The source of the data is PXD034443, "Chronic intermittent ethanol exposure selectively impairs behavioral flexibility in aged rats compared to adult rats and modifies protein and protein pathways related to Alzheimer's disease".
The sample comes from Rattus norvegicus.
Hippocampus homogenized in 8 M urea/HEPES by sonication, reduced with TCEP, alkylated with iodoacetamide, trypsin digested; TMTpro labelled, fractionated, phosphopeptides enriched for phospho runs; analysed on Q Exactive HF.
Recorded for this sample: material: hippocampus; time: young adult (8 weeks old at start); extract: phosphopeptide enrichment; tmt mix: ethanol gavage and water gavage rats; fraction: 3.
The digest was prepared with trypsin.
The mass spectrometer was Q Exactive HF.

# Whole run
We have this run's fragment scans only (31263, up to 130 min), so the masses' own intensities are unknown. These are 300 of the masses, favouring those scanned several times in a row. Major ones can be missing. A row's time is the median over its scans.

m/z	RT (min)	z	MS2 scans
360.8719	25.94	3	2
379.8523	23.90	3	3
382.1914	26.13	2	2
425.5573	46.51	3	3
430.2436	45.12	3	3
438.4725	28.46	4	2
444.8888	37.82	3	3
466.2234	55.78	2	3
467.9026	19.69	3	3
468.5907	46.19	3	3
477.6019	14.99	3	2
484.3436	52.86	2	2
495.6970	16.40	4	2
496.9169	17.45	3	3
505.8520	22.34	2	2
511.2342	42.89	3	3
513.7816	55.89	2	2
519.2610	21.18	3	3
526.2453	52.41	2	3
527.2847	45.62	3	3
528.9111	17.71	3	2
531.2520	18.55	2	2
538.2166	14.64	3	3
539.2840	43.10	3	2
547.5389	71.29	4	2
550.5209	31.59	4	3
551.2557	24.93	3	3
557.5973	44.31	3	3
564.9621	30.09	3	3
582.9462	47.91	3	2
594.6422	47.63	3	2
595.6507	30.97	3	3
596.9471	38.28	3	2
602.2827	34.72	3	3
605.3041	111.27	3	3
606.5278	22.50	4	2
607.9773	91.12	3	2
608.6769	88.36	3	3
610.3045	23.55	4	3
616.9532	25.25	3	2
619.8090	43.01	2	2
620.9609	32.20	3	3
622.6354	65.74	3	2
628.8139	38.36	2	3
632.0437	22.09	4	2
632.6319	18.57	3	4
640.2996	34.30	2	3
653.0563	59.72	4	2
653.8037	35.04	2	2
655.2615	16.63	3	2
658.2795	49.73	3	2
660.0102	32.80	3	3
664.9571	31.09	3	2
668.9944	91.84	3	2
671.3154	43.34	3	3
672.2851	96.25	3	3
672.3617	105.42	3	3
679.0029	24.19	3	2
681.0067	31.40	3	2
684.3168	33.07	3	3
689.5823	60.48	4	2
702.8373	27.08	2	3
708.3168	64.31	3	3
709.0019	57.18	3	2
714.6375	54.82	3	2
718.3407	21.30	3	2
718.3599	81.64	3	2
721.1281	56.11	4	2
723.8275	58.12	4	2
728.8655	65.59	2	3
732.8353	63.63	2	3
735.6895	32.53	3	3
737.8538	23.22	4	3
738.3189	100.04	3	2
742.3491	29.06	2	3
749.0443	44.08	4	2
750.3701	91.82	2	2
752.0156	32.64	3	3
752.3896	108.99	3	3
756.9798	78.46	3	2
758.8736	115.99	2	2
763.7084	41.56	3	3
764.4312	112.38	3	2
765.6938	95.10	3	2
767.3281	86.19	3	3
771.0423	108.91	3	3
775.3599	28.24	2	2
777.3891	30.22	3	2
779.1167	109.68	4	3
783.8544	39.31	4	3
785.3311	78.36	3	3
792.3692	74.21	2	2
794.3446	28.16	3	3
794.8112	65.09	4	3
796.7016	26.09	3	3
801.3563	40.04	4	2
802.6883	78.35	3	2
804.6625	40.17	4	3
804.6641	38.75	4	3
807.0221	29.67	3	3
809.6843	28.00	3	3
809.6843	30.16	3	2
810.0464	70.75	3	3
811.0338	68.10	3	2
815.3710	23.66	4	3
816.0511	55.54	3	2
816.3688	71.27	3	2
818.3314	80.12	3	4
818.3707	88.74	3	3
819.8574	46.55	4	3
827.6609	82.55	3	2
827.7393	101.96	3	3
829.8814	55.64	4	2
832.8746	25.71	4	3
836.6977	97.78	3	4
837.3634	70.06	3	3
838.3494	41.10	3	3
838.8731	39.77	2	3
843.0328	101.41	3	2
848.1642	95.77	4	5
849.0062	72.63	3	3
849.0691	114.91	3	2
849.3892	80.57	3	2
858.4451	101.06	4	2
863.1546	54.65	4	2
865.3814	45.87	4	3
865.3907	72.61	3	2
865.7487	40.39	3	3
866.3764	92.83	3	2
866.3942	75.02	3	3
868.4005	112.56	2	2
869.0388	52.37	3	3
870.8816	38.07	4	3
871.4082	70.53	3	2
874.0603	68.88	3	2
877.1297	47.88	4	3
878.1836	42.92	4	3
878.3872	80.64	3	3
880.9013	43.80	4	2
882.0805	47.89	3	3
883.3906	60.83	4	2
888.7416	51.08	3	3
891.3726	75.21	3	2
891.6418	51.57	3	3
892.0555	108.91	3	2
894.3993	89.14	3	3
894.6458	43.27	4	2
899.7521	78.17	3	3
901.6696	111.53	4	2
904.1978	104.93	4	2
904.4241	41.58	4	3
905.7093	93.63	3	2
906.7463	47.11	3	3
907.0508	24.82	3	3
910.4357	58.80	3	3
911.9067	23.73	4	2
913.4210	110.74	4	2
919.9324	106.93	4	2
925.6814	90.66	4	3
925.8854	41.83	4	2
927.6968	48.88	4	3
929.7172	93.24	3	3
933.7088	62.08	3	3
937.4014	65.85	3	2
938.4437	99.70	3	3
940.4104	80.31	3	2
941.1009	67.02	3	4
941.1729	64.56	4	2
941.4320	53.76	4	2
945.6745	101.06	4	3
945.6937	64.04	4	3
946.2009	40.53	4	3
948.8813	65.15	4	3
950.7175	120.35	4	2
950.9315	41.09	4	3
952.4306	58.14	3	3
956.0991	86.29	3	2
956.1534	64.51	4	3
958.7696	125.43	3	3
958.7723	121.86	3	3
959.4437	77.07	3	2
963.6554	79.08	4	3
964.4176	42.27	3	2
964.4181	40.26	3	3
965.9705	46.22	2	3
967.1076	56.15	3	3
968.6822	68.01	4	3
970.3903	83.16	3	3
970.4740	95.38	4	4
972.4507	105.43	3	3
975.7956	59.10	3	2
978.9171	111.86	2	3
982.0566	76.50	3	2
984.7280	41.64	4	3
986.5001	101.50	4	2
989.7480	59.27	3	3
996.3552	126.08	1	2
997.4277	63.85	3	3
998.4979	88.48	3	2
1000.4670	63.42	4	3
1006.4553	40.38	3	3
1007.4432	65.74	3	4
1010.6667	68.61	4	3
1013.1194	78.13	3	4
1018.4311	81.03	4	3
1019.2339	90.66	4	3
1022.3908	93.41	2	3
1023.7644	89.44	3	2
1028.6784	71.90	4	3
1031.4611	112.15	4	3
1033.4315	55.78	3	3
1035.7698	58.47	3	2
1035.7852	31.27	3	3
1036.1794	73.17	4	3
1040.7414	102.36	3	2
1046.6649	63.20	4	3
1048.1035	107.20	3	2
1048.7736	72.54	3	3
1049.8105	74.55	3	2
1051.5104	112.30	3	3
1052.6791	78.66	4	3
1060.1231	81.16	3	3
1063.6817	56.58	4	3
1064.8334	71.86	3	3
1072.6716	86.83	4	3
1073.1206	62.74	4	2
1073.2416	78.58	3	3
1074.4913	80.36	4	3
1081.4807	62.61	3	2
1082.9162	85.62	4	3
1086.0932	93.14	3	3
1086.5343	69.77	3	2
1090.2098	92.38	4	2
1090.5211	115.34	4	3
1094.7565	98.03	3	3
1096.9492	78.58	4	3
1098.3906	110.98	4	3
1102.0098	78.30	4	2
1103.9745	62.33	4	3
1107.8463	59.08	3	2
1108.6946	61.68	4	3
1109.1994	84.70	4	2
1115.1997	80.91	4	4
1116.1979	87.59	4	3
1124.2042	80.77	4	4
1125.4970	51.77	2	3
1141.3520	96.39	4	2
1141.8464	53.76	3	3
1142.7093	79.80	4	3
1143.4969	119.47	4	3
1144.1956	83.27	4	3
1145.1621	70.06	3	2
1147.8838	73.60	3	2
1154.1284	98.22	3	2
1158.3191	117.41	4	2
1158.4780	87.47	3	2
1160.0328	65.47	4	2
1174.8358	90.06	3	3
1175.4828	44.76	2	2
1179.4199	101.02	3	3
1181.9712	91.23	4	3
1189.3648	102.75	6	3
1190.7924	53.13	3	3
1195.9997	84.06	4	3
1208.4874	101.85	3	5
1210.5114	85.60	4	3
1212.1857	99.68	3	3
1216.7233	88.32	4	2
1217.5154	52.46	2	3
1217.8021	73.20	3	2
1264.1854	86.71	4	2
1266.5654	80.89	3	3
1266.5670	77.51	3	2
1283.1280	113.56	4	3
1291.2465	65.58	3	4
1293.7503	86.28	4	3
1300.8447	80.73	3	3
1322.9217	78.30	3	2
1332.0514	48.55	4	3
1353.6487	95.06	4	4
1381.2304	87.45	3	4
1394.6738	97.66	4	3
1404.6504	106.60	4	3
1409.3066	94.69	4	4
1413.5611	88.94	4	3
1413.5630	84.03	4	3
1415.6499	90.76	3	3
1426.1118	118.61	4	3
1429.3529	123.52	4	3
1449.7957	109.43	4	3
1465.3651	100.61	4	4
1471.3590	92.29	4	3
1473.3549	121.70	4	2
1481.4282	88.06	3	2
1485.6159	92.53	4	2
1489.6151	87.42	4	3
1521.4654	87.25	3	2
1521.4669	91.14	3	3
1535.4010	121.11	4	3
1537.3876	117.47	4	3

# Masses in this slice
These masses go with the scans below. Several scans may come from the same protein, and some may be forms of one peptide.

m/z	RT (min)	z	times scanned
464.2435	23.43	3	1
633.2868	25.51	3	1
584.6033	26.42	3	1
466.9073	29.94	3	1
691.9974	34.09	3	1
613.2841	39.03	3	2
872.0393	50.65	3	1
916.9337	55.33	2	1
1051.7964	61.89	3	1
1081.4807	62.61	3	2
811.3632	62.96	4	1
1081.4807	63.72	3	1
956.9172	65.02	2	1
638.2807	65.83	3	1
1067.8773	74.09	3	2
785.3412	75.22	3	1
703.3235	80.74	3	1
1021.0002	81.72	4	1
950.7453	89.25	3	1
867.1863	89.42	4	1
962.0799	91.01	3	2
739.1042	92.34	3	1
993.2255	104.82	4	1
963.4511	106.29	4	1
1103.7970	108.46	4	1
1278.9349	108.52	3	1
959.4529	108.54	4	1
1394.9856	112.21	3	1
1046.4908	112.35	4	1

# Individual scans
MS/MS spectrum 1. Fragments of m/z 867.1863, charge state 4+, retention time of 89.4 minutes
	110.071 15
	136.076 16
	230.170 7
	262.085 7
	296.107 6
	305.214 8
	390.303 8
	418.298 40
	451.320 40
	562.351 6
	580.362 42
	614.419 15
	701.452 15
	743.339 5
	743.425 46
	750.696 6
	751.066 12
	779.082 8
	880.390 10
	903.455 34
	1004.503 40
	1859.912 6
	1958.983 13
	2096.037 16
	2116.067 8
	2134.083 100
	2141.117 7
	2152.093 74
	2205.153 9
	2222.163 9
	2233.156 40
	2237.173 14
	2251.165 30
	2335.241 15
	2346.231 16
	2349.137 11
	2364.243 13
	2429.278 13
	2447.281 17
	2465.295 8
Assignments: H immonium (110.071) | Y immonium (136.076) | internal TC(+57.02) (262.085) | tag ion (305.214) | a1 (390.303) | b1 (418.298) | y1 (451.320) | y2-H2O (562.351) | y2 (580.362) | b3 (614.419) | b4 (701.452) | y3 (743.425) | b17³⁺ (750.696) | y4 (903.455) | y5 (1004.503) | y12 (1859.912) | y13 (1958.983) | y14 (2096.037) | b17-H3PO4 (2152.093) | b18-H3PO4 (2251.165) | b18 (2349.137) | b19-H3PO4 (2364.243) | b20-H3PO4 (2465.295)
Assignment: (+304.21)-LPVSS(+79.97)STSNLHVDREQDVITC(+57.02)YEK(+304.21), 0.35; or (+304.21)-LPVSSS(+79.97)TSNLHVDREQDVITC(+57.02)YEK(+304.21), 0.30; or (+304.21)-LPVSSSTS(+79.97)NLHVDREQDVITC(+57.02)YEK(+304.21), 0.20; or (+304.21)-LPVSSST(+79.97)SNLHVDREQDVITC(+57.02)YEK(+304.21), 0.10
The site of the modification is ambiguous.

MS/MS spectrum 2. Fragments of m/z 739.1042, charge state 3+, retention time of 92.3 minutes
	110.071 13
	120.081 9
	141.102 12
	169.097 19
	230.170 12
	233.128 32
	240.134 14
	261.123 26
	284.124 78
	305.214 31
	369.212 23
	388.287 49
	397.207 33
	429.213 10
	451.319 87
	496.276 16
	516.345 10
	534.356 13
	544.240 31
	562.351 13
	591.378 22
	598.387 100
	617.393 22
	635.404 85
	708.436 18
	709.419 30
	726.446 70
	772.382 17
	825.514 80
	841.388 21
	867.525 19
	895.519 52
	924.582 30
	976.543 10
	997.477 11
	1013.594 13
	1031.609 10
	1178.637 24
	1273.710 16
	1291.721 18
Assignments: F immonium (120.081) | internal PA-CO (141.102) | internal PA (169.097) | internal PY-CO (233.128) | internal PY (261.123) | internal PAD (284.124) | tag ion (305.214) | internal PADI (397.207) | internal PYPA (429.213) | y1 (451.319) | internal PADIV (496.276) | internal TK(+304.21)-H2O (516.345) | internal TK(+304.21) (534.356) | internal PYPAD (544.240) | y2 (598.387) | b3-H2O (617.393) | b3 (635.404) | y3-H2O (708.436) | y3-NH3 (709.419) | y3 (726.446) | y4 (825.514) | a5 (867.525) | b5 (895.519) | y5 (924.582) | b8 (1178.637) | b9-H2O (1273.710) | b9 (1291.721)
Assignment: TTK(+304.21)PYPADIVVQFK(+304.21), 0.90; or TK(+304.21)TPYPADIVVQFK(+304.21), 0.10
The order of two neighbouring residues is in doubt.

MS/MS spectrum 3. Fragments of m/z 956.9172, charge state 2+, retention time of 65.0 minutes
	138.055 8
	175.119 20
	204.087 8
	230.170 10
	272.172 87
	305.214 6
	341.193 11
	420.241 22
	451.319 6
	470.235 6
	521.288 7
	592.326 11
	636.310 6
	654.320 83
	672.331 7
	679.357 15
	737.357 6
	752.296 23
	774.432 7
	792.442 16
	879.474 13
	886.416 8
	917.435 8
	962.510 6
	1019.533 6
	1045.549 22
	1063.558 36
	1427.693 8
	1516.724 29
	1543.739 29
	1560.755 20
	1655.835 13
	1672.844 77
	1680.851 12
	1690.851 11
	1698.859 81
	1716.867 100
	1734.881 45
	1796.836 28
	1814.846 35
Assignments: y1 (175.119) | y2 (272.172) | tag ion (305.214) | y3-H3PO4 (341.193) | b1 (420.241) | y4-H3PO4 (470.235) | b2 (521.288) | b3 (592.326) | y6-H3PO4 (654.320) | b4 (679.357) | y6 (752.296) | b5-H2O (774.432) | b5 (792.442) | b6 (879.474) | b7-H2O (962.510) | b8-H3PO4 (1063.558)
Assignment: (+304.21)-DTASLSTT(+79.97)PSES(+79.97)PR, 0.85; or (+304.21)-DTASLST(+79.97)TPSES(+79.97)PR, 0.10
The site of the modification is ambiguous.

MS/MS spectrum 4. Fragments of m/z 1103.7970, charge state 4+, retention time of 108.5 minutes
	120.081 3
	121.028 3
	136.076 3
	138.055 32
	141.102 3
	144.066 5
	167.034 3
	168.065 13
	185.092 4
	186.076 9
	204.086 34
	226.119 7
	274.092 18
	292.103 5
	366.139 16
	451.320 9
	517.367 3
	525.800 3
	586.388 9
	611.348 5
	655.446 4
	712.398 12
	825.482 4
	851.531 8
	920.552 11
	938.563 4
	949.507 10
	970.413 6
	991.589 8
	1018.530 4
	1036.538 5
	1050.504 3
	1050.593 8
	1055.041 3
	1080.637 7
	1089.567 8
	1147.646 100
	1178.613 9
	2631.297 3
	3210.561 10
Assignments: internal SP (185.092) | internal PQ (226.119) | y1 (451.320) | b2 (517.367) | y6²⁺ (525.800) | b3-H3PO4 (586.388) | y2 (611.348) | y3 (712.398) | y4 (825.482) | b6-H3PO4 (851.531) | b7-H3PO4 (938.563) | b6 (949.507) | b7-H2O (1018.530) | b7 (1036.538) | y6 (1050.593) | b9-H3PO4 (1080.637) | b8-H2O (1089.567) | y7 (1147.646) | b9 (1178.613) | y21 (2631.297)
Assignment: (+304.21)-LVS(+79.97)PPASAAASSPSSSPSPQPVSELDMSSEPPQLTC(+57.02)K(+304.21), 0.90

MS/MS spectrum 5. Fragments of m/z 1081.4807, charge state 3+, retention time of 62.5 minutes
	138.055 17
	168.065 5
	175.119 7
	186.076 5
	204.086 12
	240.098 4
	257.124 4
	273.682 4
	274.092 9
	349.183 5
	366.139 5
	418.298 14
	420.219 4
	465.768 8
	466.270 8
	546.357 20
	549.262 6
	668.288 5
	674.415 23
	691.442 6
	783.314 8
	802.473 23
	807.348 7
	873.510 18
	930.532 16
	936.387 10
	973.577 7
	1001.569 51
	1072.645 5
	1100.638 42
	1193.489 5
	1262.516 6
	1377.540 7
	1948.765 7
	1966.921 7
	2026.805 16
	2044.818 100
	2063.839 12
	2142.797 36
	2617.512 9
Assignments: y1 (175.119) | internal QQ (257.124) | y3 (349.183) | b1 (418.298) | y4 (420.219) | b2 (546.357) | y5 (549.262) | internal PPSQEE (668.288) | b3 (674.415) | b4 (802.473) | y7 (807.348) | b5 (873.510) | b6 (930.532) | y8 (936.387) | a7 (973.577) | b7 (1001.569) | a8 (1072.645) | b8 (1100.638) | y10 (1193.489) | y11-H3PO4 (1262.516) | y12-H3PO4 (1377.540) | y18-H3PO4 (2044.818) | y18 (2142.797)
Assignment: (+304.21)-IQQQAGAVPPSQEEDS(+79.97)QEEEEEASSR, 0.98

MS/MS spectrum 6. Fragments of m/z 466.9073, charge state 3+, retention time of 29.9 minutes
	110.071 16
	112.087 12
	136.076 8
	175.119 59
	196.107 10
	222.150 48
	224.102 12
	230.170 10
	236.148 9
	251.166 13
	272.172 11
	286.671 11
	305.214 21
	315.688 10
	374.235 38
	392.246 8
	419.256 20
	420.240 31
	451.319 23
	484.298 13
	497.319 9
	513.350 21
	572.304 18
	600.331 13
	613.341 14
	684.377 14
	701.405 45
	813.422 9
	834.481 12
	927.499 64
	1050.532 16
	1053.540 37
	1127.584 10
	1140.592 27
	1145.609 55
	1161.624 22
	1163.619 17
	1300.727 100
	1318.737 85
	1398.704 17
Assignments: R-NH3 immonium (112.087) | y1 (175.119) | y4²⁺ (251.166) | tag ion (305.214) | y5²⁺ (315.688) | y4-NH3 (484.298) | b3-H3PO4 (600.331) | y5-NH3 (613.341) | y6-NH3 (684.377) | y6 (701.405) | y7-NH3 (813.422) | y8 (927.499) | p (1398.704)
Assignment: (+304.21)-S(+79.97)PEAEAVRR, 0.99

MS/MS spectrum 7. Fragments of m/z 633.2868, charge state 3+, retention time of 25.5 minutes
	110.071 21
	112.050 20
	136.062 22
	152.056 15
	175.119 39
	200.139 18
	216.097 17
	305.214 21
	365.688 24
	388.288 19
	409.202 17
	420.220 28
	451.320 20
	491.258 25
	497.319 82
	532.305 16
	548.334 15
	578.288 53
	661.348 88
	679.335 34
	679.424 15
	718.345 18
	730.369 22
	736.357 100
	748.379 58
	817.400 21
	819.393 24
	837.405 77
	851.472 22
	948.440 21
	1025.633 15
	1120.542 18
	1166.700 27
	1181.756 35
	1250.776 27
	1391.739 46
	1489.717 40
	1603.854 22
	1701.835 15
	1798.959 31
Assignments: y1 (175.119) | internal SQ (216.097) | tag ion (305.214) | y4 (420.220) | y5 (491.258) | b3-H3PO4 (532.305) | y6 (578.288) | b4-H3PO4 (661.348) | y7 (679.335) | y8-H2O (718.345) | y8 (736.357) | b5-H3PO4 (748.379) | y9-H2O (819.393) | y9 (837.405) | y10-NH3 (948.440)
Assignment: (+304.21)-TGS(+79.97)ESSQTGTSATSGR, 0.70; or (+304.21)-T(+79.97)GSESSQTGTSATSGR, 0.20; or (+304.21)-TGSES(+79.97)SQTGTSATSGR, 0.05
The site of the modification is ambiguous.

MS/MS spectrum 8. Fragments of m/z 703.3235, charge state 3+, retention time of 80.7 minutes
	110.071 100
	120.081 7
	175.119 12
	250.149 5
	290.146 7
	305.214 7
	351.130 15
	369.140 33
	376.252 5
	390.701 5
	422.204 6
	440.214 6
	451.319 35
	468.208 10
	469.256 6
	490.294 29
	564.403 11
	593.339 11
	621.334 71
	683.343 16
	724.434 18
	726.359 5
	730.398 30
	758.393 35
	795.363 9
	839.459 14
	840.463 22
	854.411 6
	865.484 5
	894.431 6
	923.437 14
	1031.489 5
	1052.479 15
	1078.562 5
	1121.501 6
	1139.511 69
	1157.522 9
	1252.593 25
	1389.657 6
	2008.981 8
Assignments: H immonium (110.071) | F immonium (120.081) | y1 (175.119) | tag ion (305.214) | b1 (376.252) | y3 (469.256) | b2 (490.294) | a3 (593.339) | b3 (621.334) | y5 (726.359) | a4 (730.398) | b4 (758.393) | y6 (854.411) | y7-H3PO4 (923.437) | y8-H3PO4 (1052.479) | y9-H3PO4 (1139.511) | y10-H3PO4 (1252.593) | y11-H3PO4 (1389.657)
Assignment: (+304.21)-ANMHISES(+79.97)QQEFFR, 0.98

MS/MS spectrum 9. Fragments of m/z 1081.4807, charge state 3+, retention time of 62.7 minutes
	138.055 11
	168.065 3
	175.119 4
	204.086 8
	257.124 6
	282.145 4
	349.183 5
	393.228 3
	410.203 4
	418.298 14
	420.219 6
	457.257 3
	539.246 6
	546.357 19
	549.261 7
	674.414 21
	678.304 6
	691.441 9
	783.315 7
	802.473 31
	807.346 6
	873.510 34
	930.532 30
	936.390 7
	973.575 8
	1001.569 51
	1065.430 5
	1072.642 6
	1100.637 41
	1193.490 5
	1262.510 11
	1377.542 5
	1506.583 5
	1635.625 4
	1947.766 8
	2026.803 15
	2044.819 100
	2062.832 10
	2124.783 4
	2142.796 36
Same precursor as scan 5 and at about the same time. The peaks in common include scan 5's y1, y3, y4, y5, y7, y8, y10 and y18.
Assignments: y1 (175.119) | internal QQ (257.124) | internal PPS (282.145) | y3 (349.183) | internal PPSQ (410.203) | b1 (418.298) | y4 (420.219) | internal PPSQE (539.246) | b2 (546.357) | y5 (549.261) | b3 (674.414) | y6 (678.304) | b4 (802.473) | y7 (807.346) | b5 (873.510) | b6 (930.532) | y8 (936.390) | a7 (973.575) | b7 (1001.569) | y9 (1065.430) | a8 (1072.642) | b8 (1100.637) | y10 (1193.490) | y11-H3PO4 (1262.510) | y12-H3PO4 (1377.542) | y13-H3PO4 (1506.583) | y14-H3PO4 (1635.625) | y17-H3PO4 (1947.766) | y18-H3PO4 (2044.819) | y18-H2O (2124.783) | y18 (2142.796)
Assignment: (+304.21)-IQQQAGAVPPSQEEDS(+79.97)QEEEEEASSR, 0.99

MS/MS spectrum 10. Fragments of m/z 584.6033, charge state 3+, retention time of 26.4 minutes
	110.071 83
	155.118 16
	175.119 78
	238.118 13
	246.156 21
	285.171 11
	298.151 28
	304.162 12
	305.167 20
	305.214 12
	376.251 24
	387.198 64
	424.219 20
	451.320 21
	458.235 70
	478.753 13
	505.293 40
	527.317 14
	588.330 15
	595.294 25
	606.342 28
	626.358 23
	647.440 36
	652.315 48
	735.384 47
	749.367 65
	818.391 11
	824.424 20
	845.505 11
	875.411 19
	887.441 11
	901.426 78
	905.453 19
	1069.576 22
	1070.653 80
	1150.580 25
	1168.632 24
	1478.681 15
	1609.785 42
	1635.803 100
Assignments: H immonium (110.071) | y1 (175.119) | y5²⁺ (298.151) | tag ion (305.214) | b1 (376.251) | y3 (387.198) | y4 (458.235) | b2 (505.293) | b3-H2O (588.330) | y5 (595.294) | b3 (606.342) | y6 (652.315) | b4 (735.384) | y7 (749.367) | y8-H3PO4 (818.391) | b6-H3PO4 (905.453)
Assignment: (+304.21)-AETETS(+79.97)PGHAPDR, 0.95

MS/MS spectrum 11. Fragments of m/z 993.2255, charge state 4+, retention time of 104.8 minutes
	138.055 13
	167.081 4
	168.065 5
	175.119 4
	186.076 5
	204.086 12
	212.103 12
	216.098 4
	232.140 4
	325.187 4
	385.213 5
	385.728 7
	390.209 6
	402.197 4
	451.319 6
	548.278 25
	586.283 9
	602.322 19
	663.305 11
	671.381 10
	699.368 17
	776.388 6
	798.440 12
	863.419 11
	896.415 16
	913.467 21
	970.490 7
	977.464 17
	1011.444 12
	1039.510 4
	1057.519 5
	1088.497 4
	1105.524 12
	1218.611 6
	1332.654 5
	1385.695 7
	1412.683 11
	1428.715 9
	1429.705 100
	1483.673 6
Assignments: y1 (175.119) | internal PN (212.103) | internal SQ (216.098) | y2 (232.140) | internal NIP (325.187) | y4 (390.209) | internal LSSN (402.197) | y6 (548.278) | internal PSLSSN (586.283) | b4-H3PO4 (602.322) | y7 (663.305) | b5-H3PO4 (699.368) | y8 (776.388) | b6-H3PO4 (798.440) | y9 (863.419) | b6 (896.415) | y10 (977.464) | y11-NH3 (1088.497) | y11 (1105.524) | y12 (1218.611) | y13 (1332.654) | y14-NH3 (1412.683) | y14 (1429.705)
Assignment: (+304.21)-GNGS(+79.97)PVNGSSQLGNSTPSLSSNIPNLQNSLN(+0.98)GTSAGR via the M+1 peak, 0.90

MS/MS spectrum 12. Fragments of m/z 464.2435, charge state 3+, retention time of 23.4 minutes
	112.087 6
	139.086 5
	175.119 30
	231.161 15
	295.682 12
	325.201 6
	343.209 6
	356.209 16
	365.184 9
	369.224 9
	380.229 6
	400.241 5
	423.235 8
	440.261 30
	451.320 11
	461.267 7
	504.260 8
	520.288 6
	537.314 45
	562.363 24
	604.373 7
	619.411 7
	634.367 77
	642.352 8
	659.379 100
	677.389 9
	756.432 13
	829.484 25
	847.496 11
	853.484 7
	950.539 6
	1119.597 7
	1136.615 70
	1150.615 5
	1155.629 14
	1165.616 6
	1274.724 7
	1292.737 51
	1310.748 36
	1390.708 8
Assignments: R-NH3 immonium (112.087) | y1 (175.119) | b1²⁺ (231.161) | b2²⁺ (295.682) | y3 (343.209) | y4-NH3 (423.235) | y4 (440.261) | y5-NH3 (520.288) | y5 (537.314) | a2 (562.363) | y6 (634.367) | b3-H3PO4 (659.379) | b4-H3PO4 (756.432) | b5-H3PO4 (853.484) | b6-H3PO4 (950.539) | p (1390.708)
Assignment: (+304.21)-RES(+79.97)PPPPAR, 0.99

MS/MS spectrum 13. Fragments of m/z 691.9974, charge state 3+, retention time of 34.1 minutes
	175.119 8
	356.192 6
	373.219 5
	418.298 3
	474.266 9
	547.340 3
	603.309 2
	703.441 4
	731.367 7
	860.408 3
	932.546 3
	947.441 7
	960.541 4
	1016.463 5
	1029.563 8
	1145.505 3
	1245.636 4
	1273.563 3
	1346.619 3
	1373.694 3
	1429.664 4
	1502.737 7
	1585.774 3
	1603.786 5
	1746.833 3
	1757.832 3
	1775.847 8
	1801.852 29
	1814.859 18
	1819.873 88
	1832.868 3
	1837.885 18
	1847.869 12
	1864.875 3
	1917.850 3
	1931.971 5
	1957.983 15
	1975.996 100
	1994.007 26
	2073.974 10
Assignments: y1 (175.119) | y3-NH3 (356.192) | y3 (373.219) | b1 (418.298) | y4 (474.266) | b2 (547.340) | y5 (603.309) | b3 (703.441) | y6 (731.367) | y7 (860.408) | a5 (932.546) | y8 (947.441) | b5 (960.541) | y9-H3PO4 (1016.463) | b6-H3PO4 (1029.563) | y10-H3PO4 (1145.505) | b8-H3PO4 (1245.636) | y11-H3PO4 (1273.563) | b9-H3PO4 (1373.694) | y12-H3PO4 (1429.664) | b10-H3PO4 (1502.737) | b11-H3PO4 (1603.786) | p (2073.974)
Assignment: (+304.21)-IERQES(+79.97)SEQETPTR, 0.98

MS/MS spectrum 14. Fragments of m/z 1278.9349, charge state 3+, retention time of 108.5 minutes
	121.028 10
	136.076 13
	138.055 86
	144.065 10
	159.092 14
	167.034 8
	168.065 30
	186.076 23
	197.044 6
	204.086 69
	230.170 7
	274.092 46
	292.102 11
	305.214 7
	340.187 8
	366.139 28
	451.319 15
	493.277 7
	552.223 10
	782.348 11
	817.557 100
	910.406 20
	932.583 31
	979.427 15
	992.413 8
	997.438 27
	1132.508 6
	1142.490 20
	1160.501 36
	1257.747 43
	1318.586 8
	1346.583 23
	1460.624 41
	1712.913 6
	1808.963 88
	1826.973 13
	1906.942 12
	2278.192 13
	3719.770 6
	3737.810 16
Assignments: Y immonium (136.076) | W immonium (159.092) | tag ion (305.214) | internal PLE (340.187) | y1 (451.319) | b2 (493.277) | b4 (782.348) | y4 (817.557) | b5 (910.406) | y5 (932.583) | b6-H2O (979.427) | b6 (997.438) | a7 (1132.508) | b7-H2O (1142.490) | b7 (1160.501) | y8 (1257.747) | a8 (1318.586) | b8 (1346.583) | b9 (1460.624) | y13-H3PO4 (1808.963) | y13 (1906.942)
Assignment: (+304.21)-GMC(+57.02)EQSYWNPLEEPPC(+57.02)QS(+79.97)PLDDPLRK(+304.21), 0.90

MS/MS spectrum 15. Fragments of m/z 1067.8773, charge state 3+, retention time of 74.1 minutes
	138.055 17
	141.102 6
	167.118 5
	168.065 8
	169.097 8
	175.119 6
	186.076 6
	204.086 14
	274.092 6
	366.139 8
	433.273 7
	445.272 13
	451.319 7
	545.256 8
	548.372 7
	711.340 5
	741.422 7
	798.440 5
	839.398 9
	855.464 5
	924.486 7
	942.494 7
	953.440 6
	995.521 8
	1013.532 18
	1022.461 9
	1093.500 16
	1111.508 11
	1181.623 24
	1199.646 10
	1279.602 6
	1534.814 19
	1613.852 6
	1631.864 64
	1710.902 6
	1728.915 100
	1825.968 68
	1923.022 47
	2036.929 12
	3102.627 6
Assignments: internal AP-CO (141.102) | internal AP (169.097) | y1 (175.119) | b2-H3PO4 (445.272) | b4 (711.340) | b5-H3PO4 (741.422) | b6-H3PO4 (798.440) | b5 (839.398) | b7-H3PO4 (855.464) | b8-H3PO4 (942.494) | b7 (953.440) | b9-H3PO4 (1013.532) | b8-H2O (1022.461) | b9-H2O (1093.500) | b9 (1111.508) | b11-H3PO4 (1181.623) | y10 (1199.646) | b11 (1279.602) | y13 (1534.814) | y14-H2O (1613.852) | y14 (1631.864) | y15-H2O (1710.902) | y15 (1728.915) | y16 (1825.968) | y17 (1923.022)
Assignment: (+304.21)-S(+79.97)APAQGGSAPAPPPPPTHTVQHEGFLLR, 0.99

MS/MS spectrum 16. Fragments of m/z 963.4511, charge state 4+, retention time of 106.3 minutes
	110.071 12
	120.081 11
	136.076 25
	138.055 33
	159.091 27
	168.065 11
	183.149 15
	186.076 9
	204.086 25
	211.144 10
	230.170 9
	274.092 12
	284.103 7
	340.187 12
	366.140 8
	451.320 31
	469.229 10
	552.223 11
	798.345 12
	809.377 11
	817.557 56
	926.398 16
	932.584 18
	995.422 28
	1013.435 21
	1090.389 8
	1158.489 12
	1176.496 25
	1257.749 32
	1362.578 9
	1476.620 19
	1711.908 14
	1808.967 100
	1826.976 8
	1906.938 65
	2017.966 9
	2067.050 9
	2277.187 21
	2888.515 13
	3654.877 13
Relative to scan 14, the neutral mass is about 15.99 Da heavier. The peaks in common include that scan's y1, y4, y5, y8 and y13. Shifted by that mass: scan 14's b4 to 798.345, b5 to 926.398, b6 to 1013.435, b7 to 1176.496, b8 to 1362.578.
Assignments: Y immonium (136.076) | W immonium (159.091) | internal PL-CO (183.149) | internal PL (211.144) | internal PLE (340.187) | y1 (451.320) | internal PLEE (469.229) | b4 (798.345) | y4 (817.557) | b5 (926.398) | y5 (932.584) | b6-H2O (995.422) | b6 (1013.435) | b7-H2O (1158.489) | b7 (1176.496) | y8 (1257.749) | b8 (1362.578) | b9 (1476.620) | y12-H3PO4 (1711.908) | y13-H3PO4 (1808.967) | y13 (1906.938) | y14-H2O (2017.966) | y15-H3PO4 (2067.050) | y17-H3PO4 (2277.187)
Assignment: (+304.21)-GM(+15.99)C(+57.02)EQSYWNPLEEPPC(+57.02)QS(+79.97)PLDDPLRK(+304.21), 0.99

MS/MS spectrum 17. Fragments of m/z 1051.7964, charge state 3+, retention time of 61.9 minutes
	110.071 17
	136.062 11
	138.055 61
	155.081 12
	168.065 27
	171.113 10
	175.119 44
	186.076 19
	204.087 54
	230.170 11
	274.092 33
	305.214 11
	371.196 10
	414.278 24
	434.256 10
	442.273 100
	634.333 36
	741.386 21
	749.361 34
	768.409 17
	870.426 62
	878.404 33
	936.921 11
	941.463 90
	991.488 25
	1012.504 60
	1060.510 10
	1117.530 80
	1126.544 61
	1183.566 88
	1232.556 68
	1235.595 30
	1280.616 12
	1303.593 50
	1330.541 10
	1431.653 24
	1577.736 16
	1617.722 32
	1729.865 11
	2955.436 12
Assignments: H immonium (110.071) | internal GP (155.081) | y1 (175.119) | tag ion (305.214) | b4²⁺ (371.196) | a1 (414.278) | b1 (442.273) | y5 (634.333) | b4 (741.386) | y6 (749.361) | b5 (870.426) | y7 (878.404) | y18-H3PO4²⁺ (936.921) | b6 (941.463) | y8 (991.488) | b7 (1012.504) | y9-H3PO4 (1060.510) | y10-H3PO4 (1117.530) | b8 (1126.544) | b9 (1183.566) | y11-H3PO4 (1232.556) | b10 (1280.616) | y12-H3PO4 (1303.593) | y11 (1330.541) | y13-H3PO4 (1431.653) | y15-H3PO4 (1617.722)
Assignment: (+304.21)-HPSDEAANGPASGEQADGS(+79.97)LEDSC(+57.02)IVR, 0.99

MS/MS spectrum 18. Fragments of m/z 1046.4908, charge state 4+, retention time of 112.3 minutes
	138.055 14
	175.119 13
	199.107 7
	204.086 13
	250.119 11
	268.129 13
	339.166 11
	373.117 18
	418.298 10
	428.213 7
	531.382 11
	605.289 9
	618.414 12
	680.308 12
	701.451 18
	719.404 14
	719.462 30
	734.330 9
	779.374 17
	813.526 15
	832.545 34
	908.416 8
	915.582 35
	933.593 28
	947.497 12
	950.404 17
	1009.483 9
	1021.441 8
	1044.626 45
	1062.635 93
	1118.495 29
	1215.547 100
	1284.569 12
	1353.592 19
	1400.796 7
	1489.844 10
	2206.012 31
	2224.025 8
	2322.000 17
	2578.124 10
Assignments: y1 (175.119) | internal PT (199.107) | internal PC(+57.02)D (373.117) | b1 (418.298) | internal PTSAA (428.213) | b2 (531.382) | y5 (605.289) | b3 (618.414) | internal PC(+57.02)DPPL (680.308) | b4-H2O (701.451) | b4 (719.462) | y6 (734.330) | b5 (832.545) | b6-H2O (915.582) | b6 (933.593) | y8 (950.404) | y9 (1021.441) | b7-H2O (1044.626) | b7 (1062.635) | y10 (1118.495) | y11 (1215.547) | y12-H3PO4 (1284.569) | b11-H2O (1400.796) | b12 (1489.844) | y21-H3PO4 (2224.025) | y21 (2322.000)
Assignment: (+304.21)-LLSTITEPTSAAPC(+57.02)DPPLVEETSSS(+79.97)PPASEESEVDR, 0.80

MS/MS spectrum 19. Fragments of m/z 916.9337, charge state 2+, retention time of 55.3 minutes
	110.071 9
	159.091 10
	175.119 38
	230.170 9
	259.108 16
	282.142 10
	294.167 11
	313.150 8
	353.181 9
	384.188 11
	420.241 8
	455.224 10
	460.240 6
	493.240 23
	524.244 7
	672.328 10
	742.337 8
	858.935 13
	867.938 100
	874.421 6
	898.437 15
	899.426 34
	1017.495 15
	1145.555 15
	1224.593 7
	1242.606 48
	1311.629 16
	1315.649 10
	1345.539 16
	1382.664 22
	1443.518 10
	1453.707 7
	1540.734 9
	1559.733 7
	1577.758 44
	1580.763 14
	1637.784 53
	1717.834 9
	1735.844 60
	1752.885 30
Assignments: y1 (175.119) | b1 (420.241) | y6 (672.328) | p-H3PO4²⁺ (867.938) | y8 (874.421) | y13-H3PO4 (1315.649)
Assignment: (+304.21)-DTAS(+79.97)LSTTPSESPR, 0.45; or (+304.21)-DTASLS(+79.97)TTPSESPR, 0.30; or (+304.21)-DT(+79.97)ASLSTTPSESPR, 0.15
The site of the modification is ambiguous.

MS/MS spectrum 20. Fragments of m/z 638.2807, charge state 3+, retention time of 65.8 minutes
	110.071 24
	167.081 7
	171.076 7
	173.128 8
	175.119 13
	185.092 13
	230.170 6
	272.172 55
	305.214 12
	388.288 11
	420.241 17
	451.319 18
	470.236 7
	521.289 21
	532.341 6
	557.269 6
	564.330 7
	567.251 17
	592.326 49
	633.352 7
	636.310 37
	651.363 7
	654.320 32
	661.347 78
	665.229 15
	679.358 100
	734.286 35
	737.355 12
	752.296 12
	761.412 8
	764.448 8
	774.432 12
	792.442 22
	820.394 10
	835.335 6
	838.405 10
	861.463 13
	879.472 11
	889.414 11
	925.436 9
Same neutral mass as scan 3, in a different charge state. Shared peaks include that scan's b2, b3, b4, b5, b6, y1, y2 and y6.
Assignments: internal PS-H2O (167.081) | y1 (175.119) | internal PS (185.092) | y2 (272.172) | tag ion (305.214) | b1 (420.241) | y4-H3PO4 (470.236) | b2 (521.289) | y5-H3PO4 (557.269) | a3 (564.330) | b3 (592.326) | a4 (651.363) | y6-H3PO4 (654.320) | b4-H2O (661.347) | b4 (679.358) | y6-H2O (734.286) | y6 (752.296) | a5 (764.448) | b5-H2O (774.432) | b5 (792.442) | y7-H3PO4 (835.335) | b6-H2O (861.463) | b6 (879.472)
Assignment: (+304.21)-DTASLSTT(+79.97)PSES(+79.97)PR, 0.95

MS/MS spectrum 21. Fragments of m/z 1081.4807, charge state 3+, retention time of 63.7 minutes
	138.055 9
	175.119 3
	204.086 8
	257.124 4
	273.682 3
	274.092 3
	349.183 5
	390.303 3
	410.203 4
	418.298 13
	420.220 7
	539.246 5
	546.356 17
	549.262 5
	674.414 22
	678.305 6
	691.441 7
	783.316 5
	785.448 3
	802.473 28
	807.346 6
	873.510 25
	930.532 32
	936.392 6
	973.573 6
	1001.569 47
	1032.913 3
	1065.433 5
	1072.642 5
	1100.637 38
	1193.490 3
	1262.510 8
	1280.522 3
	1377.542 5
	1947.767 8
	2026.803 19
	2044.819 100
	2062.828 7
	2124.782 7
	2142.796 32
The same precursor as scan 5. Shared peaks include scan 5's y1, y3, y4, y5, y7, y8, y10 and y18.
Assignments: y1 (175.119) | internal QQ (257.124) | y3 (349.183) | a1 (390.303) | internal PPSQ (410.203) | b1 (418.298) | y4 (420.220) | internal PPSQE (539.246) | b2 (546.356) | y5 (549.262) | b3 (674.414) | y6 (678.305) | b4-NH3 (785.448) | b4 (802.473) | y7 (807.346) | b5 (873.510) | b6 (930.532) | y8 (936.392) | a7 (973.573) | b7 (1001.569) | y9 (1065.433) | a8 (1072.642) | b8 (1100.637) | y10 (1193.490) | y11-H3PO4 (1262.510) | y12-H3PO4 (1377.542) | y17-H3PO4 (1947.767) | y18-H3PO4 (2044.819) | y18-H2O (2124.782) | y18 (2142.796)
Assignment: (+304.21)-IQQQAGAVPPSQEEDS(+79.97)QEEEEEASSR, 0.75; or (+304.21)-IQQQAGAVPPS(+79.97)QEEDSQEEEEEASSR, 0.20
The site of the modification is ambiguous.

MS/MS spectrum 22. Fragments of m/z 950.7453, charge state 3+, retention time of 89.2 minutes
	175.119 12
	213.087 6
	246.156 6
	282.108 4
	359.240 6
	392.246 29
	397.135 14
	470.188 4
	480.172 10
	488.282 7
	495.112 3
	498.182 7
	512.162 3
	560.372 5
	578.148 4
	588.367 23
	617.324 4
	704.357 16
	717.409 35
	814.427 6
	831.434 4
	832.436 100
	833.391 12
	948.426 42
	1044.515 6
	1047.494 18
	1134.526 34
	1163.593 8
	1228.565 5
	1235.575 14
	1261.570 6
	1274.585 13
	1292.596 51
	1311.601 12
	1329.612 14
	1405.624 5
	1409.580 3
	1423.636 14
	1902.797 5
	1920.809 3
Assignments: y1 (175.119) | internal DP (213.087) | y2 (246.156) | y3 (359.240) | b1 (392.246) | y4 (488.282) | internal DPDS(+79.97) (495.112) | a3 (560.372) | b3 (588.367) | y5 (617.324) | y6 (704.357) | b4 (717.409) | b5-H2O (814.427) | b5 (832.436) | y8 (948.426) | b7 (1044.515) | y9 (1047.494) | y10 (1134.526) | b9-H3PO4 (1228.565) | y11 (1235.575) | y12-H2O (1274.585) | y12 (1292.596) | b10-H3PO4 (1329.612) | y13-H2O (1405.624) | b10-H2O (1409.580) | y13 (1423.636) | b15 (1902.797) | y18-H3PO4 (1920.809)
Assignment: (+304.21)-SPVEDPDS(+79.97)DTMGTSVDESEELAR, 0.98

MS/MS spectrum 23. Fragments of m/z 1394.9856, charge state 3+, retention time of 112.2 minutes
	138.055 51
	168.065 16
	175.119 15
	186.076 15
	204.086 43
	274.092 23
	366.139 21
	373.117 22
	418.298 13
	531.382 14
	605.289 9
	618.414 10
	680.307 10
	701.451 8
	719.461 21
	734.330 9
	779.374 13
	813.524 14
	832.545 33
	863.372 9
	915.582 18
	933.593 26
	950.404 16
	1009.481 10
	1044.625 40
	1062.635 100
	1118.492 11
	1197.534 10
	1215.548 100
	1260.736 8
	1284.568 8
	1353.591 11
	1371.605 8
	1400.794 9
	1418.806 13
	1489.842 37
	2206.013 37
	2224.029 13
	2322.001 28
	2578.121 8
Assignments: y1 (175.119) | internal PC(+57.02)D (373.117) | b1 (418.298) | b2 (531.382) | y5 (605.289) | b3 (618.414) | internal PC(+57.02)DPPL (680.307) | b4-H2O (701.451) | b4 (719.461) | y6 (734.330) | b5 (832.545) | y7 (863.372) | b6-H2O (915.582) | b6 (933.593) | y8 (950.404) | b7-H2O (1044.625) | b7 (1062.635) | y10 (1118.492) | y11-H2O (1197.534) | y11 (1215.548) | b9 (1260.736) | y12-H3PO4 (1284.568) | y13-H3PO4 (1371.605) | b11-H2O (1400.794) | b11 (1418.806) | b12 (1489.842) | y21-H3PO4 (2224.029) | y21 (2322.001)
Assignment: (+304.21)-LLSTITEPTSAAPC(+57.02)DPPLVEETSSS(+79.97)PPASEESEVDR, 0.95

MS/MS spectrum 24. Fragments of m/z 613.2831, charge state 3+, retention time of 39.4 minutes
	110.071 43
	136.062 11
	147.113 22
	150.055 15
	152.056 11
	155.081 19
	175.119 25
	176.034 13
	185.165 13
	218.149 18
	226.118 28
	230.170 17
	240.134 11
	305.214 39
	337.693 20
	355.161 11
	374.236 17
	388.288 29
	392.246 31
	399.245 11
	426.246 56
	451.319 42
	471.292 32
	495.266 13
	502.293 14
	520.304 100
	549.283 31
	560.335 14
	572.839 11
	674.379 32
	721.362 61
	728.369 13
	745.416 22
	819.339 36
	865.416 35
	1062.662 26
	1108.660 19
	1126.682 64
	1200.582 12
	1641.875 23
Assignments: internal PG (155.081) | y1 (175.119) | internal QP (226.118) | tag ion (305.214) | internal PGAE (355.161) | b1 (392.246) | y4 (426.246) | y5-H3PO4 (495.266) | b2-H2O (502.293) | b2 (520.304) | b4 (674.379) | y7-H3PO4 (721.362) | b5 (745.416) | y7 (819.339) | y9-H3PO4 (865.416)
Assignment: (+304.21)-SQPGAEGSPES(+79.97)PPGR via the M+1 peak, 0.90

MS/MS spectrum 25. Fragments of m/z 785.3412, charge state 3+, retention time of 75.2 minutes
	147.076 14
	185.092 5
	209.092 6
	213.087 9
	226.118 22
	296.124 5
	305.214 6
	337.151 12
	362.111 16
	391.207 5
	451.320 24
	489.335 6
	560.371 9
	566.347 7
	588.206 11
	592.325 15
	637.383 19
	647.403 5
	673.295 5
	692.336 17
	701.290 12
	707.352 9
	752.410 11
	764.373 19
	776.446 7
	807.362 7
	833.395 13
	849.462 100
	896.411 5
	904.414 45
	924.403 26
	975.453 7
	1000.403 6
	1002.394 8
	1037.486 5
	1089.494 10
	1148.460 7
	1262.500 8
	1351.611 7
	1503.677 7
Assignments: tag ion (305.214) | y3-H3PO4 (391.207) | b3 (592.325) | y6-H3PO4 (692.336) | b4 (707.352) | b5 (764.373) | y7-H3PO4 (807.362) | a6 (896.411) | y8-H3PO4 (904.414) | b6 (924.403) | y9-H3PO4 (975.453) | y8 (1002.394) | b7 (1037.486) | y10-H3PO4 (1089.494) | b10 (1351.611)
Assignment: (+304.21)-TADDGC(+57.02)LENAPDTAEFS(+79.97)R via the M+1 peak, 0.95; or (+304.21)-TADDGC(+57.02)LENAPDT(+79.97)AEFSR via the M+1 peak, 0.05
The site of the modification is ambiguous.

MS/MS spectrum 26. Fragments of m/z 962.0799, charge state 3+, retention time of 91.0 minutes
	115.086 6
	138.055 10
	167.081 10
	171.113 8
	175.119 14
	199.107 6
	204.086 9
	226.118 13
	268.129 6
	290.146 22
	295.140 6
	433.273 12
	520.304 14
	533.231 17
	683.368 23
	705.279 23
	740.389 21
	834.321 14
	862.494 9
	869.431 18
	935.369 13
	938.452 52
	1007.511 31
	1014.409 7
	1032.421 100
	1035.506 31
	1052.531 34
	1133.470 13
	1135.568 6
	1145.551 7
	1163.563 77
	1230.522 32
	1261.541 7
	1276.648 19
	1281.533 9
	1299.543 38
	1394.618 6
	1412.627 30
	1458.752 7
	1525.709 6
Assignments: internal PT-CO (171.113) | y1 (175.119) | internal PT (199.107) | internal PQ (226.118) | y2 (290.146) | b1 (433.273) | b2 (520.304) | y4 (533.231) | b3 (683.368) | y6 (705.279) | b4 (740.389) | y7 (834.321) | b5 (869.431) | y8 (935.369) | b6-H3PO4 (938.452) | y9-H2O (1014.409) | y9 (1032.421) | b7-H3PO4 (1035.506) | b8-H3PO4 (1163.563) | y11 (1230.522) | b8 (1261.541) | b9-H3PO4 (1276.648) | y12-H3PO4 (1299.543) | y13-H3PO4 (1412.627) | y14-H3PO4 (1525.709)
Assignment: (+304.21)-QSYGES(+79.97)PQLLS(+79.97)PTPTEGDQDDR, 0.99

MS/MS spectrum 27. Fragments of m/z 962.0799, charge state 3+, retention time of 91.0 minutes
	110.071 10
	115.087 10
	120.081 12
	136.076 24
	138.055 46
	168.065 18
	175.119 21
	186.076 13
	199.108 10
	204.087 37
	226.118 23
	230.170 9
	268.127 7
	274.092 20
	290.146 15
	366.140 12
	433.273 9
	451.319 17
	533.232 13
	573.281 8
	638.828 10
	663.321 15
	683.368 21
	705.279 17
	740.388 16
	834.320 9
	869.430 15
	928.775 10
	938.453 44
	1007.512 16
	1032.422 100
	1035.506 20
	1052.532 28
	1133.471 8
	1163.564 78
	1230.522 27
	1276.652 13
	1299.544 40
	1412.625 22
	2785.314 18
Same precursor as scan 26 and at about the same time. The peaks in common include scan 26's b5, y1, y2, y4, y6, y7, y9 and y11.
Assignments: Y immonium (136.076) | y1 (175.119) | internal PT (199.108) | internal PQ (226.118) | y2 (290.146) | b1 (433.273) | y4 (533.232) | b3 (683.368) | y6 (705.279) | b4 (740.388) | y7 (834.320) | b5 (869.430) | b6-H3PO4 (938.453) | y9 (1032.422) | b7-H3PO4 (1035.506) | b8-H3PO4 (1163.564) | y11 (1230.522) | b9-H3PO4 (1276.652) | y12-H3PO4 (1299.544) | y13-H3PO4 (1412.625)
Assignment: (+304.21)-QSYGES(+79.97)PQLLS(+79.97)PTPTEGDQDDR, 0.99

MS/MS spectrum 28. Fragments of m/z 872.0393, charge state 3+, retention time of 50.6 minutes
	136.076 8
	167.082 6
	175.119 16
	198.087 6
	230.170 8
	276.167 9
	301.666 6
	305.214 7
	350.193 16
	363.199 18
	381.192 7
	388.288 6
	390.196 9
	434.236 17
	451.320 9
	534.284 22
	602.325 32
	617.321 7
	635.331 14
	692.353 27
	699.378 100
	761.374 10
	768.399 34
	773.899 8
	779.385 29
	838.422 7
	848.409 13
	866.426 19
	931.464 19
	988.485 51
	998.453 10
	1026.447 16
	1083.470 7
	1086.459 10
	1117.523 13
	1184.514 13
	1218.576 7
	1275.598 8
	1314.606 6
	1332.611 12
Assignments: Y immonium (136.076) | y1 (175.119) | y2 (276.167) | y6²⁺ (301.666) | tag ion (305.214) | y7²⁺ (350.193) | y3 (363.199) | y4 (434.236) | b3 (534.284) | y6 (602.325) | b4-H2O (617.321) | b4 (635.331) | b5 (692.353) | y7 (699.378) | b6-H2O (761.374) | y8-H3PO4 (768.399) | b6 (779.385) | b7-H2O (848.409) | y9-H3PO4 (931.464) | y10-H3PO4 (988.485) | a8 (998.453) | b8 (1026.447) | b9 (1083.470) | y10 (1086.459) | y11-H3PO4 (1117.523) | b10 (1184.514) | y12-H3PO4 (1218.576) | y13-H3PO4 (1275.598) | y14-H3PO4 (1332.611)
Assignment: (+304.21)-GGDTGSSC(+57.02)GTGGTEGYS(+79.97)PPAASTR, 0.99

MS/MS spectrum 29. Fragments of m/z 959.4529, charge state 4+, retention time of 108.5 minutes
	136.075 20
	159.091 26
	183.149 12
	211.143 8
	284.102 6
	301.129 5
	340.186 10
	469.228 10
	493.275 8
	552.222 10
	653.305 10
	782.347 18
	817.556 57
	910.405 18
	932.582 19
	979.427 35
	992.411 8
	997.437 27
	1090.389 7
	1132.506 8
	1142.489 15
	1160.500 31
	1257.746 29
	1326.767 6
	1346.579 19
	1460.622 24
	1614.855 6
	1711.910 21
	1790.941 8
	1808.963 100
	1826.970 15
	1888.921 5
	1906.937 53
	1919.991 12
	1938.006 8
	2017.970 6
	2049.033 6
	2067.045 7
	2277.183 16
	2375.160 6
Same neutral mass as scan 14, at another charge and at about the same time. The peaks in common include scan 14's b6, b7, b8, b9, y4, y5, y8 and y13.
Assignments: Y immonium (136.075) | W immonium (159.091) | internal PL-CO (183.149) | internal PL (211.143) | internal WN (301.129) | internal PLE (340.186) | internal PLEE (469.228) | b2 (493.275) | b3 (653.305) | b4 (782.347) | y4 (817.556) | b5 (910.405) | y5 (932.582) | b6-H2O (979.427) | b6 (997.437) | a7 (1132.506) | b7-H2O (1142.489) | b7 (1160.500) | y8 (1257.746) | y9-H3PO4 (1326.767) | b8 (1346.579) | b9 (1460.622) | y11-H3PO4 (1614.855) | y12-H3PO4 (1711.910) | y13-H3PO4 (1808.963) | y13-H2O (1888.921) | y13 (1906.937) | y14-H3PO4 (1938.006) | y14-H2O (2017.970) | y15-H3PO4 (2067.045) | y17-H3PO4 (2277.183) | y17 (2375.160)
Assignment: (+304.21)-GMC(+57.02)EQSYWNPLEEPPC(+57.02)QS(+79.97)PLDDPLRK(+304.21), 0.99

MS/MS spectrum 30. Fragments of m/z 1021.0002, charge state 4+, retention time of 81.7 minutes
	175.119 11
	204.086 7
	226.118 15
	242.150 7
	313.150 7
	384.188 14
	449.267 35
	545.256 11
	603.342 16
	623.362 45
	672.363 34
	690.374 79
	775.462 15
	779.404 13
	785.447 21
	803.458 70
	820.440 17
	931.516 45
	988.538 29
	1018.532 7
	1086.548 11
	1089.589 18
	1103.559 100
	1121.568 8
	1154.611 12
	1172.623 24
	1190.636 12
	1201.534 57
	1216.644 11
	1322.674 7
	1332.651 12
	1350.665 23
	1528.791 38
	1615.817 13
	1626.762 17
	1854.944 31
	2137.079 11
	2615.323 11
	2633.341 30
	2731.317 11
Assignments: y1 (175.119) | internal PQ (226.118) | internal IQ (242.150) | internal PSQ (313.150) | internal PGTQ (384.188) | b2 (449.267) | b4 (603.342) | y5 (623.362) | b5-H2O (672.363) | b5 (690.374) | a6 (775.462) | b6-H2O (785.447) | b6 (803.458) | y7-H3PO4 (820.440) | b7 (931.516) | b8 (988.538) | b9 (1089.589) | y10-H3PO4 (1103.559) | b10-H2O (1172.623) | b10 (1190.636) | y10 (1201.534) | y11-H3PO4 (1216.644) | a11 (1322.674) | b11-H2O (1332.651) | b11 (1350.665) | y14-H3PO4 (1528.791) | y15-H3PO4 (1615.817) | y14 (1626.762) | y18-H3PO4 (1854.944) | y21-H3PO4 (2137.079) | y26-H3PO4 (2633.341) | y26 (2731.317)
Assignment: (+304.21)-GSPGSIQGTTC(+57.02)PGTQLGPQPAASPSQLPADQS(+79.97)PHTLR, 0.99

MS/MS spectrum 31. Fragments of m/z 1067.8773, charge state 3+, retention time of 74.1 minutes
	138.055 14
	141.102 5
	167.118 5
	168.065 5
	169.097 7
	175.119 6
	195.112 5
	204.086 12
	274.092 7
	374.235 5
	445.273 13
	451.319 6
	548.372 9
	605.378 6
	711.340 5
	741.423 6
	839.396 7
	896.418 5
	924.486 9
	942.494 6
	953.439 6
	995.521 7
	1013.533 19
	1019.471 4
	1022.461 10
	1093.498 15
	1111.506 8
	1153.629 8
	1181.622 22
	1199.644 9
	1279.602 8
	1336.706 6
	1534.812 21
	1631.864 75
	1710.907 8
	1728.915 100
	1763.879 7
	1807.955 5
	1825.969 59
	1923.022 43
The same precursor as scan 15 and at about the same time. The peaks in common include scan 15's b11, y1, y10, y13, y14, y15, y16 and y17.
Assignments: internal AP-CO (141.102) | internal PP-CO (167.118) | internal AP (169.097) | y1 (175.119) | internal PP (195.112) | b2-H3PO4 (445.273) | y5 (605.378) | b4 (711.340) | b5-H3PO4 (741.423) | b5 (839.396) | b6 (896.418) | b8-H3PO4 (942.494) | b7 (953.439) | b9-H3PO4 (1013.533) | b8-H2O (1022.461) | b9-H2O (1093.498) | b9 (1111.506) | b11-H3PO4 (1181.622) | y10 (1199.644) | b11 (1279.602) | y11 (1336.706) | y13 (1534.812) | y14 (1631.864) | y15-H2O (1710.907) | y15 (1728.915) | y16-H2O (1807.955) | y16 (1825.969) | y17 (1923.022)
Assignment: (+304.21)-S(+79.97)APAQGGSAPAPPPPPTHTVQHEGFLLR, 0.99

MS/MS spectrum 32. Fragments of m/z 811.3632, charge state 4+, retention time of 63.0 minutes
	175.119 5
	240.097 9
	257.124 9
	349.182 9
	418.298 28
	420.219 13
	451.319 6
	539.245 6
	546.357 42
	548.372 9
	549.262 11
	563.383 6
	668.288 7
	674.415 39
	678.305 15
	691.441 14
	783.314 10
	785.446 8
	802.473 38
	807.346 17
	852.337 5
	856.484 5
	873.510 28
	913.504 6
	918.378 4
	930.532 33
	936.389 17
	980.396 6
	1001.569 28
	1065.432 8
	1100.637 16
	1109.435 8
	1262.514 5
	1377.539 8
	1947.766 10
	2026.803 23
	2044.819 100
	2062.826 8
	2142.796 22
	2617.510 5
Same neutral mass as scan 5, in a different charge state and at about the same time. Shared peaks include that scan's b8, y1, y3, y4, y5, y7, y8 and y18.
Assignments: y1 (175.119) | internal QQ (257.124) | y3 (349.182) | b1 (418.298) | y4 (420.219) | internal PPSQE (539.245) | b2 (546.357) | y5 (549.262) | internal PPSQEE (668.288) | b3 (674.415) | y6 (678.305) | b4-NH3 (785.446) | b4 (802.473) | y7 (807.346) | b5-NH3 (856.484) | b5 (873.510) | b6-NH3 (913.504) | y8-H2O (918.378) | b6 (930.532) | y8 (936.389) | b7 (1001.569) | y9 (1065.432) | b8 (1100.637) | y11-H3PO4 (1262.514) | y12-H3PO4 (1377.539) | y17-H3PO4 (1947.766) | y18-H3PO4 (2044.819) | y18 (2142.796)
Assignment: (+304.21)-IQQQAGAVPPSQEEDS(+79.97)QEEEEEASSR, 0.95

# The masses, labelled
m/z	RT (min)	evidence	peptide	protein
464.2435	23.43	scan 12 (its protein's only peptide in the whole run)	(+304.21)-RES(+79.97)PPPPAR	Pak4 (rests on one peptide)
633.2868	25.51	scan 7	(+304.21)-TGS(+79.97)ESSQTGTSATSGR (site uncertain)	Eif4b
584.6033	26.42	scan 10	(+304.21)-AETETS(+79.97)PGHAPDR	Tmem51
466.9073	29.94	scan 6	(+304.21)-S(+79.97)PEAEAVRR	Sptbn4
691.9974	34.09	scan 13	(+304.21)-IERQES(+79.97)SEQETPTR	Sptbn4
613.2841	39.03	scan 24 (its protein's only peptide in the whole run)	(+304.21)-SQPGAEGSPES(+79.97)PPGR via the M+1 peak	Chrm1 (rests on one peptide)
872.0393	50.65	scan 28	(+304.21)-GGDTGSSC(+57.02)GTGGTEGYS(+79.97)PPAASTR	Vcf1
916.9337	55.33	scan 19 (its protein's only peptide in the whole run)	(+304.21)-DTAS(+79.97)LSTTPSESPR (site uncertain)	Gphn (rests on one peptide)
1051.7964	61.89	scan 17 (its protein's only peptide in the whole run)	(+304.21)-HPSDEAANGPASGEQADGS(+79.97)LEDSC(+57.02)IVR	Smpd3 (rests on one peptide)
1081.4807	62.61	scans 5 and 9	(+304.21)-IQQQAGAVPPSQEEDS(+79.97)QEEEEEASSR	Tmem51
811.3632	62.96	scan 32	(+304.21)-IQQQAGAVPPSQEEDS(+79.97)QEEEEEASSR	Tmem51
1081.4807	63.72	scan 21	(+304.21)-IQQQAGAVPPSQEEDS(+79.97)QEEEEEASSR (site uncertain)	Tmem51
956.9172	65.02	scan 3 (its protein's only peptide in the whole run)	(+304.21)-DTASLSTT(+79.97)PSES(+79.97)PR (site uncertain)	Gphn (rests on one peptide)
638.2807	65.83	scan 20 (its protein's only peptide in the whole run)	(+304.21)-DTASLSTT(+79.97)PSES(+79.97)PR	Gphn (rests on one peptide)
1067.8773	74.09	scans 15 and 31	(+304.21)-S(+79.97)APAQGGSAPAPPPPPTHTVQHEGFLLR	Sptbn4
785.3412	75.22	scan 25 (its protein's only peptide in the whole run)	(+304.21)-TADDGC(+57.02)LENAPDTAEFS(+79.97)R via the M+1 peak (site uncertain)	Scg5 (rests on one peptide)
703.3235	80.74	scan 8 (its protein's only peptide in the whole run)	(+304.21)-ANMHISES(+79.97)QQEFFR	C13h1orf21 (rests on one peptide)
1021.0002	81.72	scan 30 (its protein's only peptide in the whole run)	(+304.21)-GSPGSIQGTTC(+57.02)PGTQLGPQPAASPSQLPADQS(+79.97)PHTLR	Arhgap44 (rests on one peptide)
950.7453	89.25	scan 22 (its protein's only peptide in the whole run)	(+304.21)-SPVEDPDS(+79.97)DTMGTSVDESEELAR	Ogfr (rests on one peptide)
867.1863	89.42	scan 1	(+304.21)-LPVSS(+79.97)STSNLHVDREQDVITC(+57.02)YEK(+304.21) (site uncertain)	Ttc7b
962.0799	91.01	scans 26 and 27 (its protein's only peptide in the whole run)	(+304.21)-QSYGES(+79.97)PQLLS(+79.97)PTPTEGDQDDR	Ablim2 (rests on one peptide)
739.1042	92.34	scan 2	TTK(+304.21)PYPADIVVQFK(+304.21)	Cntn1
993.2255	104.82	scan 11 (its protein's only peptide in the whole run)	(+304.21)-GNGS(+79.97)PVNGSSQLGNSTPSLSSNIPNLQNSLN(+0.98)GTSAGR via the M+1 peak	Nucleoporin SEH1 (A6IXW2) (rests on one peptide)
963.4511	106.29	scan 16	(+304.21)-GM(+15.99)C(+57.02)EQSYWNPLEEPPC(+57.02)QS(+79.97)PLDDPLRK(+304.21)	Ttc7b
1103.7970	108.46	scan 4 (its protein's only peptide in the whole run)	(+304.21)-LVS(+79.97)PPASAAASSPSSSPSPQPVSELDMSSEPPQLTC(+57.02)K(+304.21)	Lsm14b (rests on one peptide)
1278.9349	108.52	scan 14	(+304.21)-GMC(+57.02)EQSYWNPLEEPPC(+57.02)QS(+79.97)PLDDPLRK(+304.21)	Ttc7b
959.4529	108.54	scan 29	(+304.21)-GMC(+57.02)EQSYWNPLEEPPC(+57.02)QS(+79.97)PLDDPLRK(+304.21)	Ttc7b
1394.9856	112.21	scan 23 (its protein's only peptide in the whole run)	(+304.21)-LLSTITEPTSAAPC(+57.02)DPPLVEETSSS(+79.97)PPASEESEVDR	Prex1 (rests on one peptide)
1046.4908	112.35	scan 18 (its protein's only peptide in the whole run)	(+304.21)-LLSTITEPTSAAPC(+57.02)DPPLVEETSSS(+79.97)PPASEESEVDR (uncertain)	Prex1, if the peptide is right (rests on one peptide)

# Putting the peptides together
- Scans 1, 14, 16 and 29: 2 peptides of Tetratricopeptide repeat protein 7B (Ttc7b, A0A8I6A7F1). These scans cover residues 155-178 and 272-297 of its 914 residues.
- Scans 5, 9, 10, 21 and 32: 2 peptides of Similar to BC003277 protein (Predicted), isoform CRA_a (Tmem51, A6ITY1). These scans cover residues 99-124 and 173-185 of its 249 residues.
- Scans 6, 13, 15 and 31: 3 peptides of Spectrin, beta, non-erythrocytic 4 (Sptbn4, A0A0G2K677). These scans cover residues 1630-1638, 2344-2357 and 2445-2472 of its 2609 residues.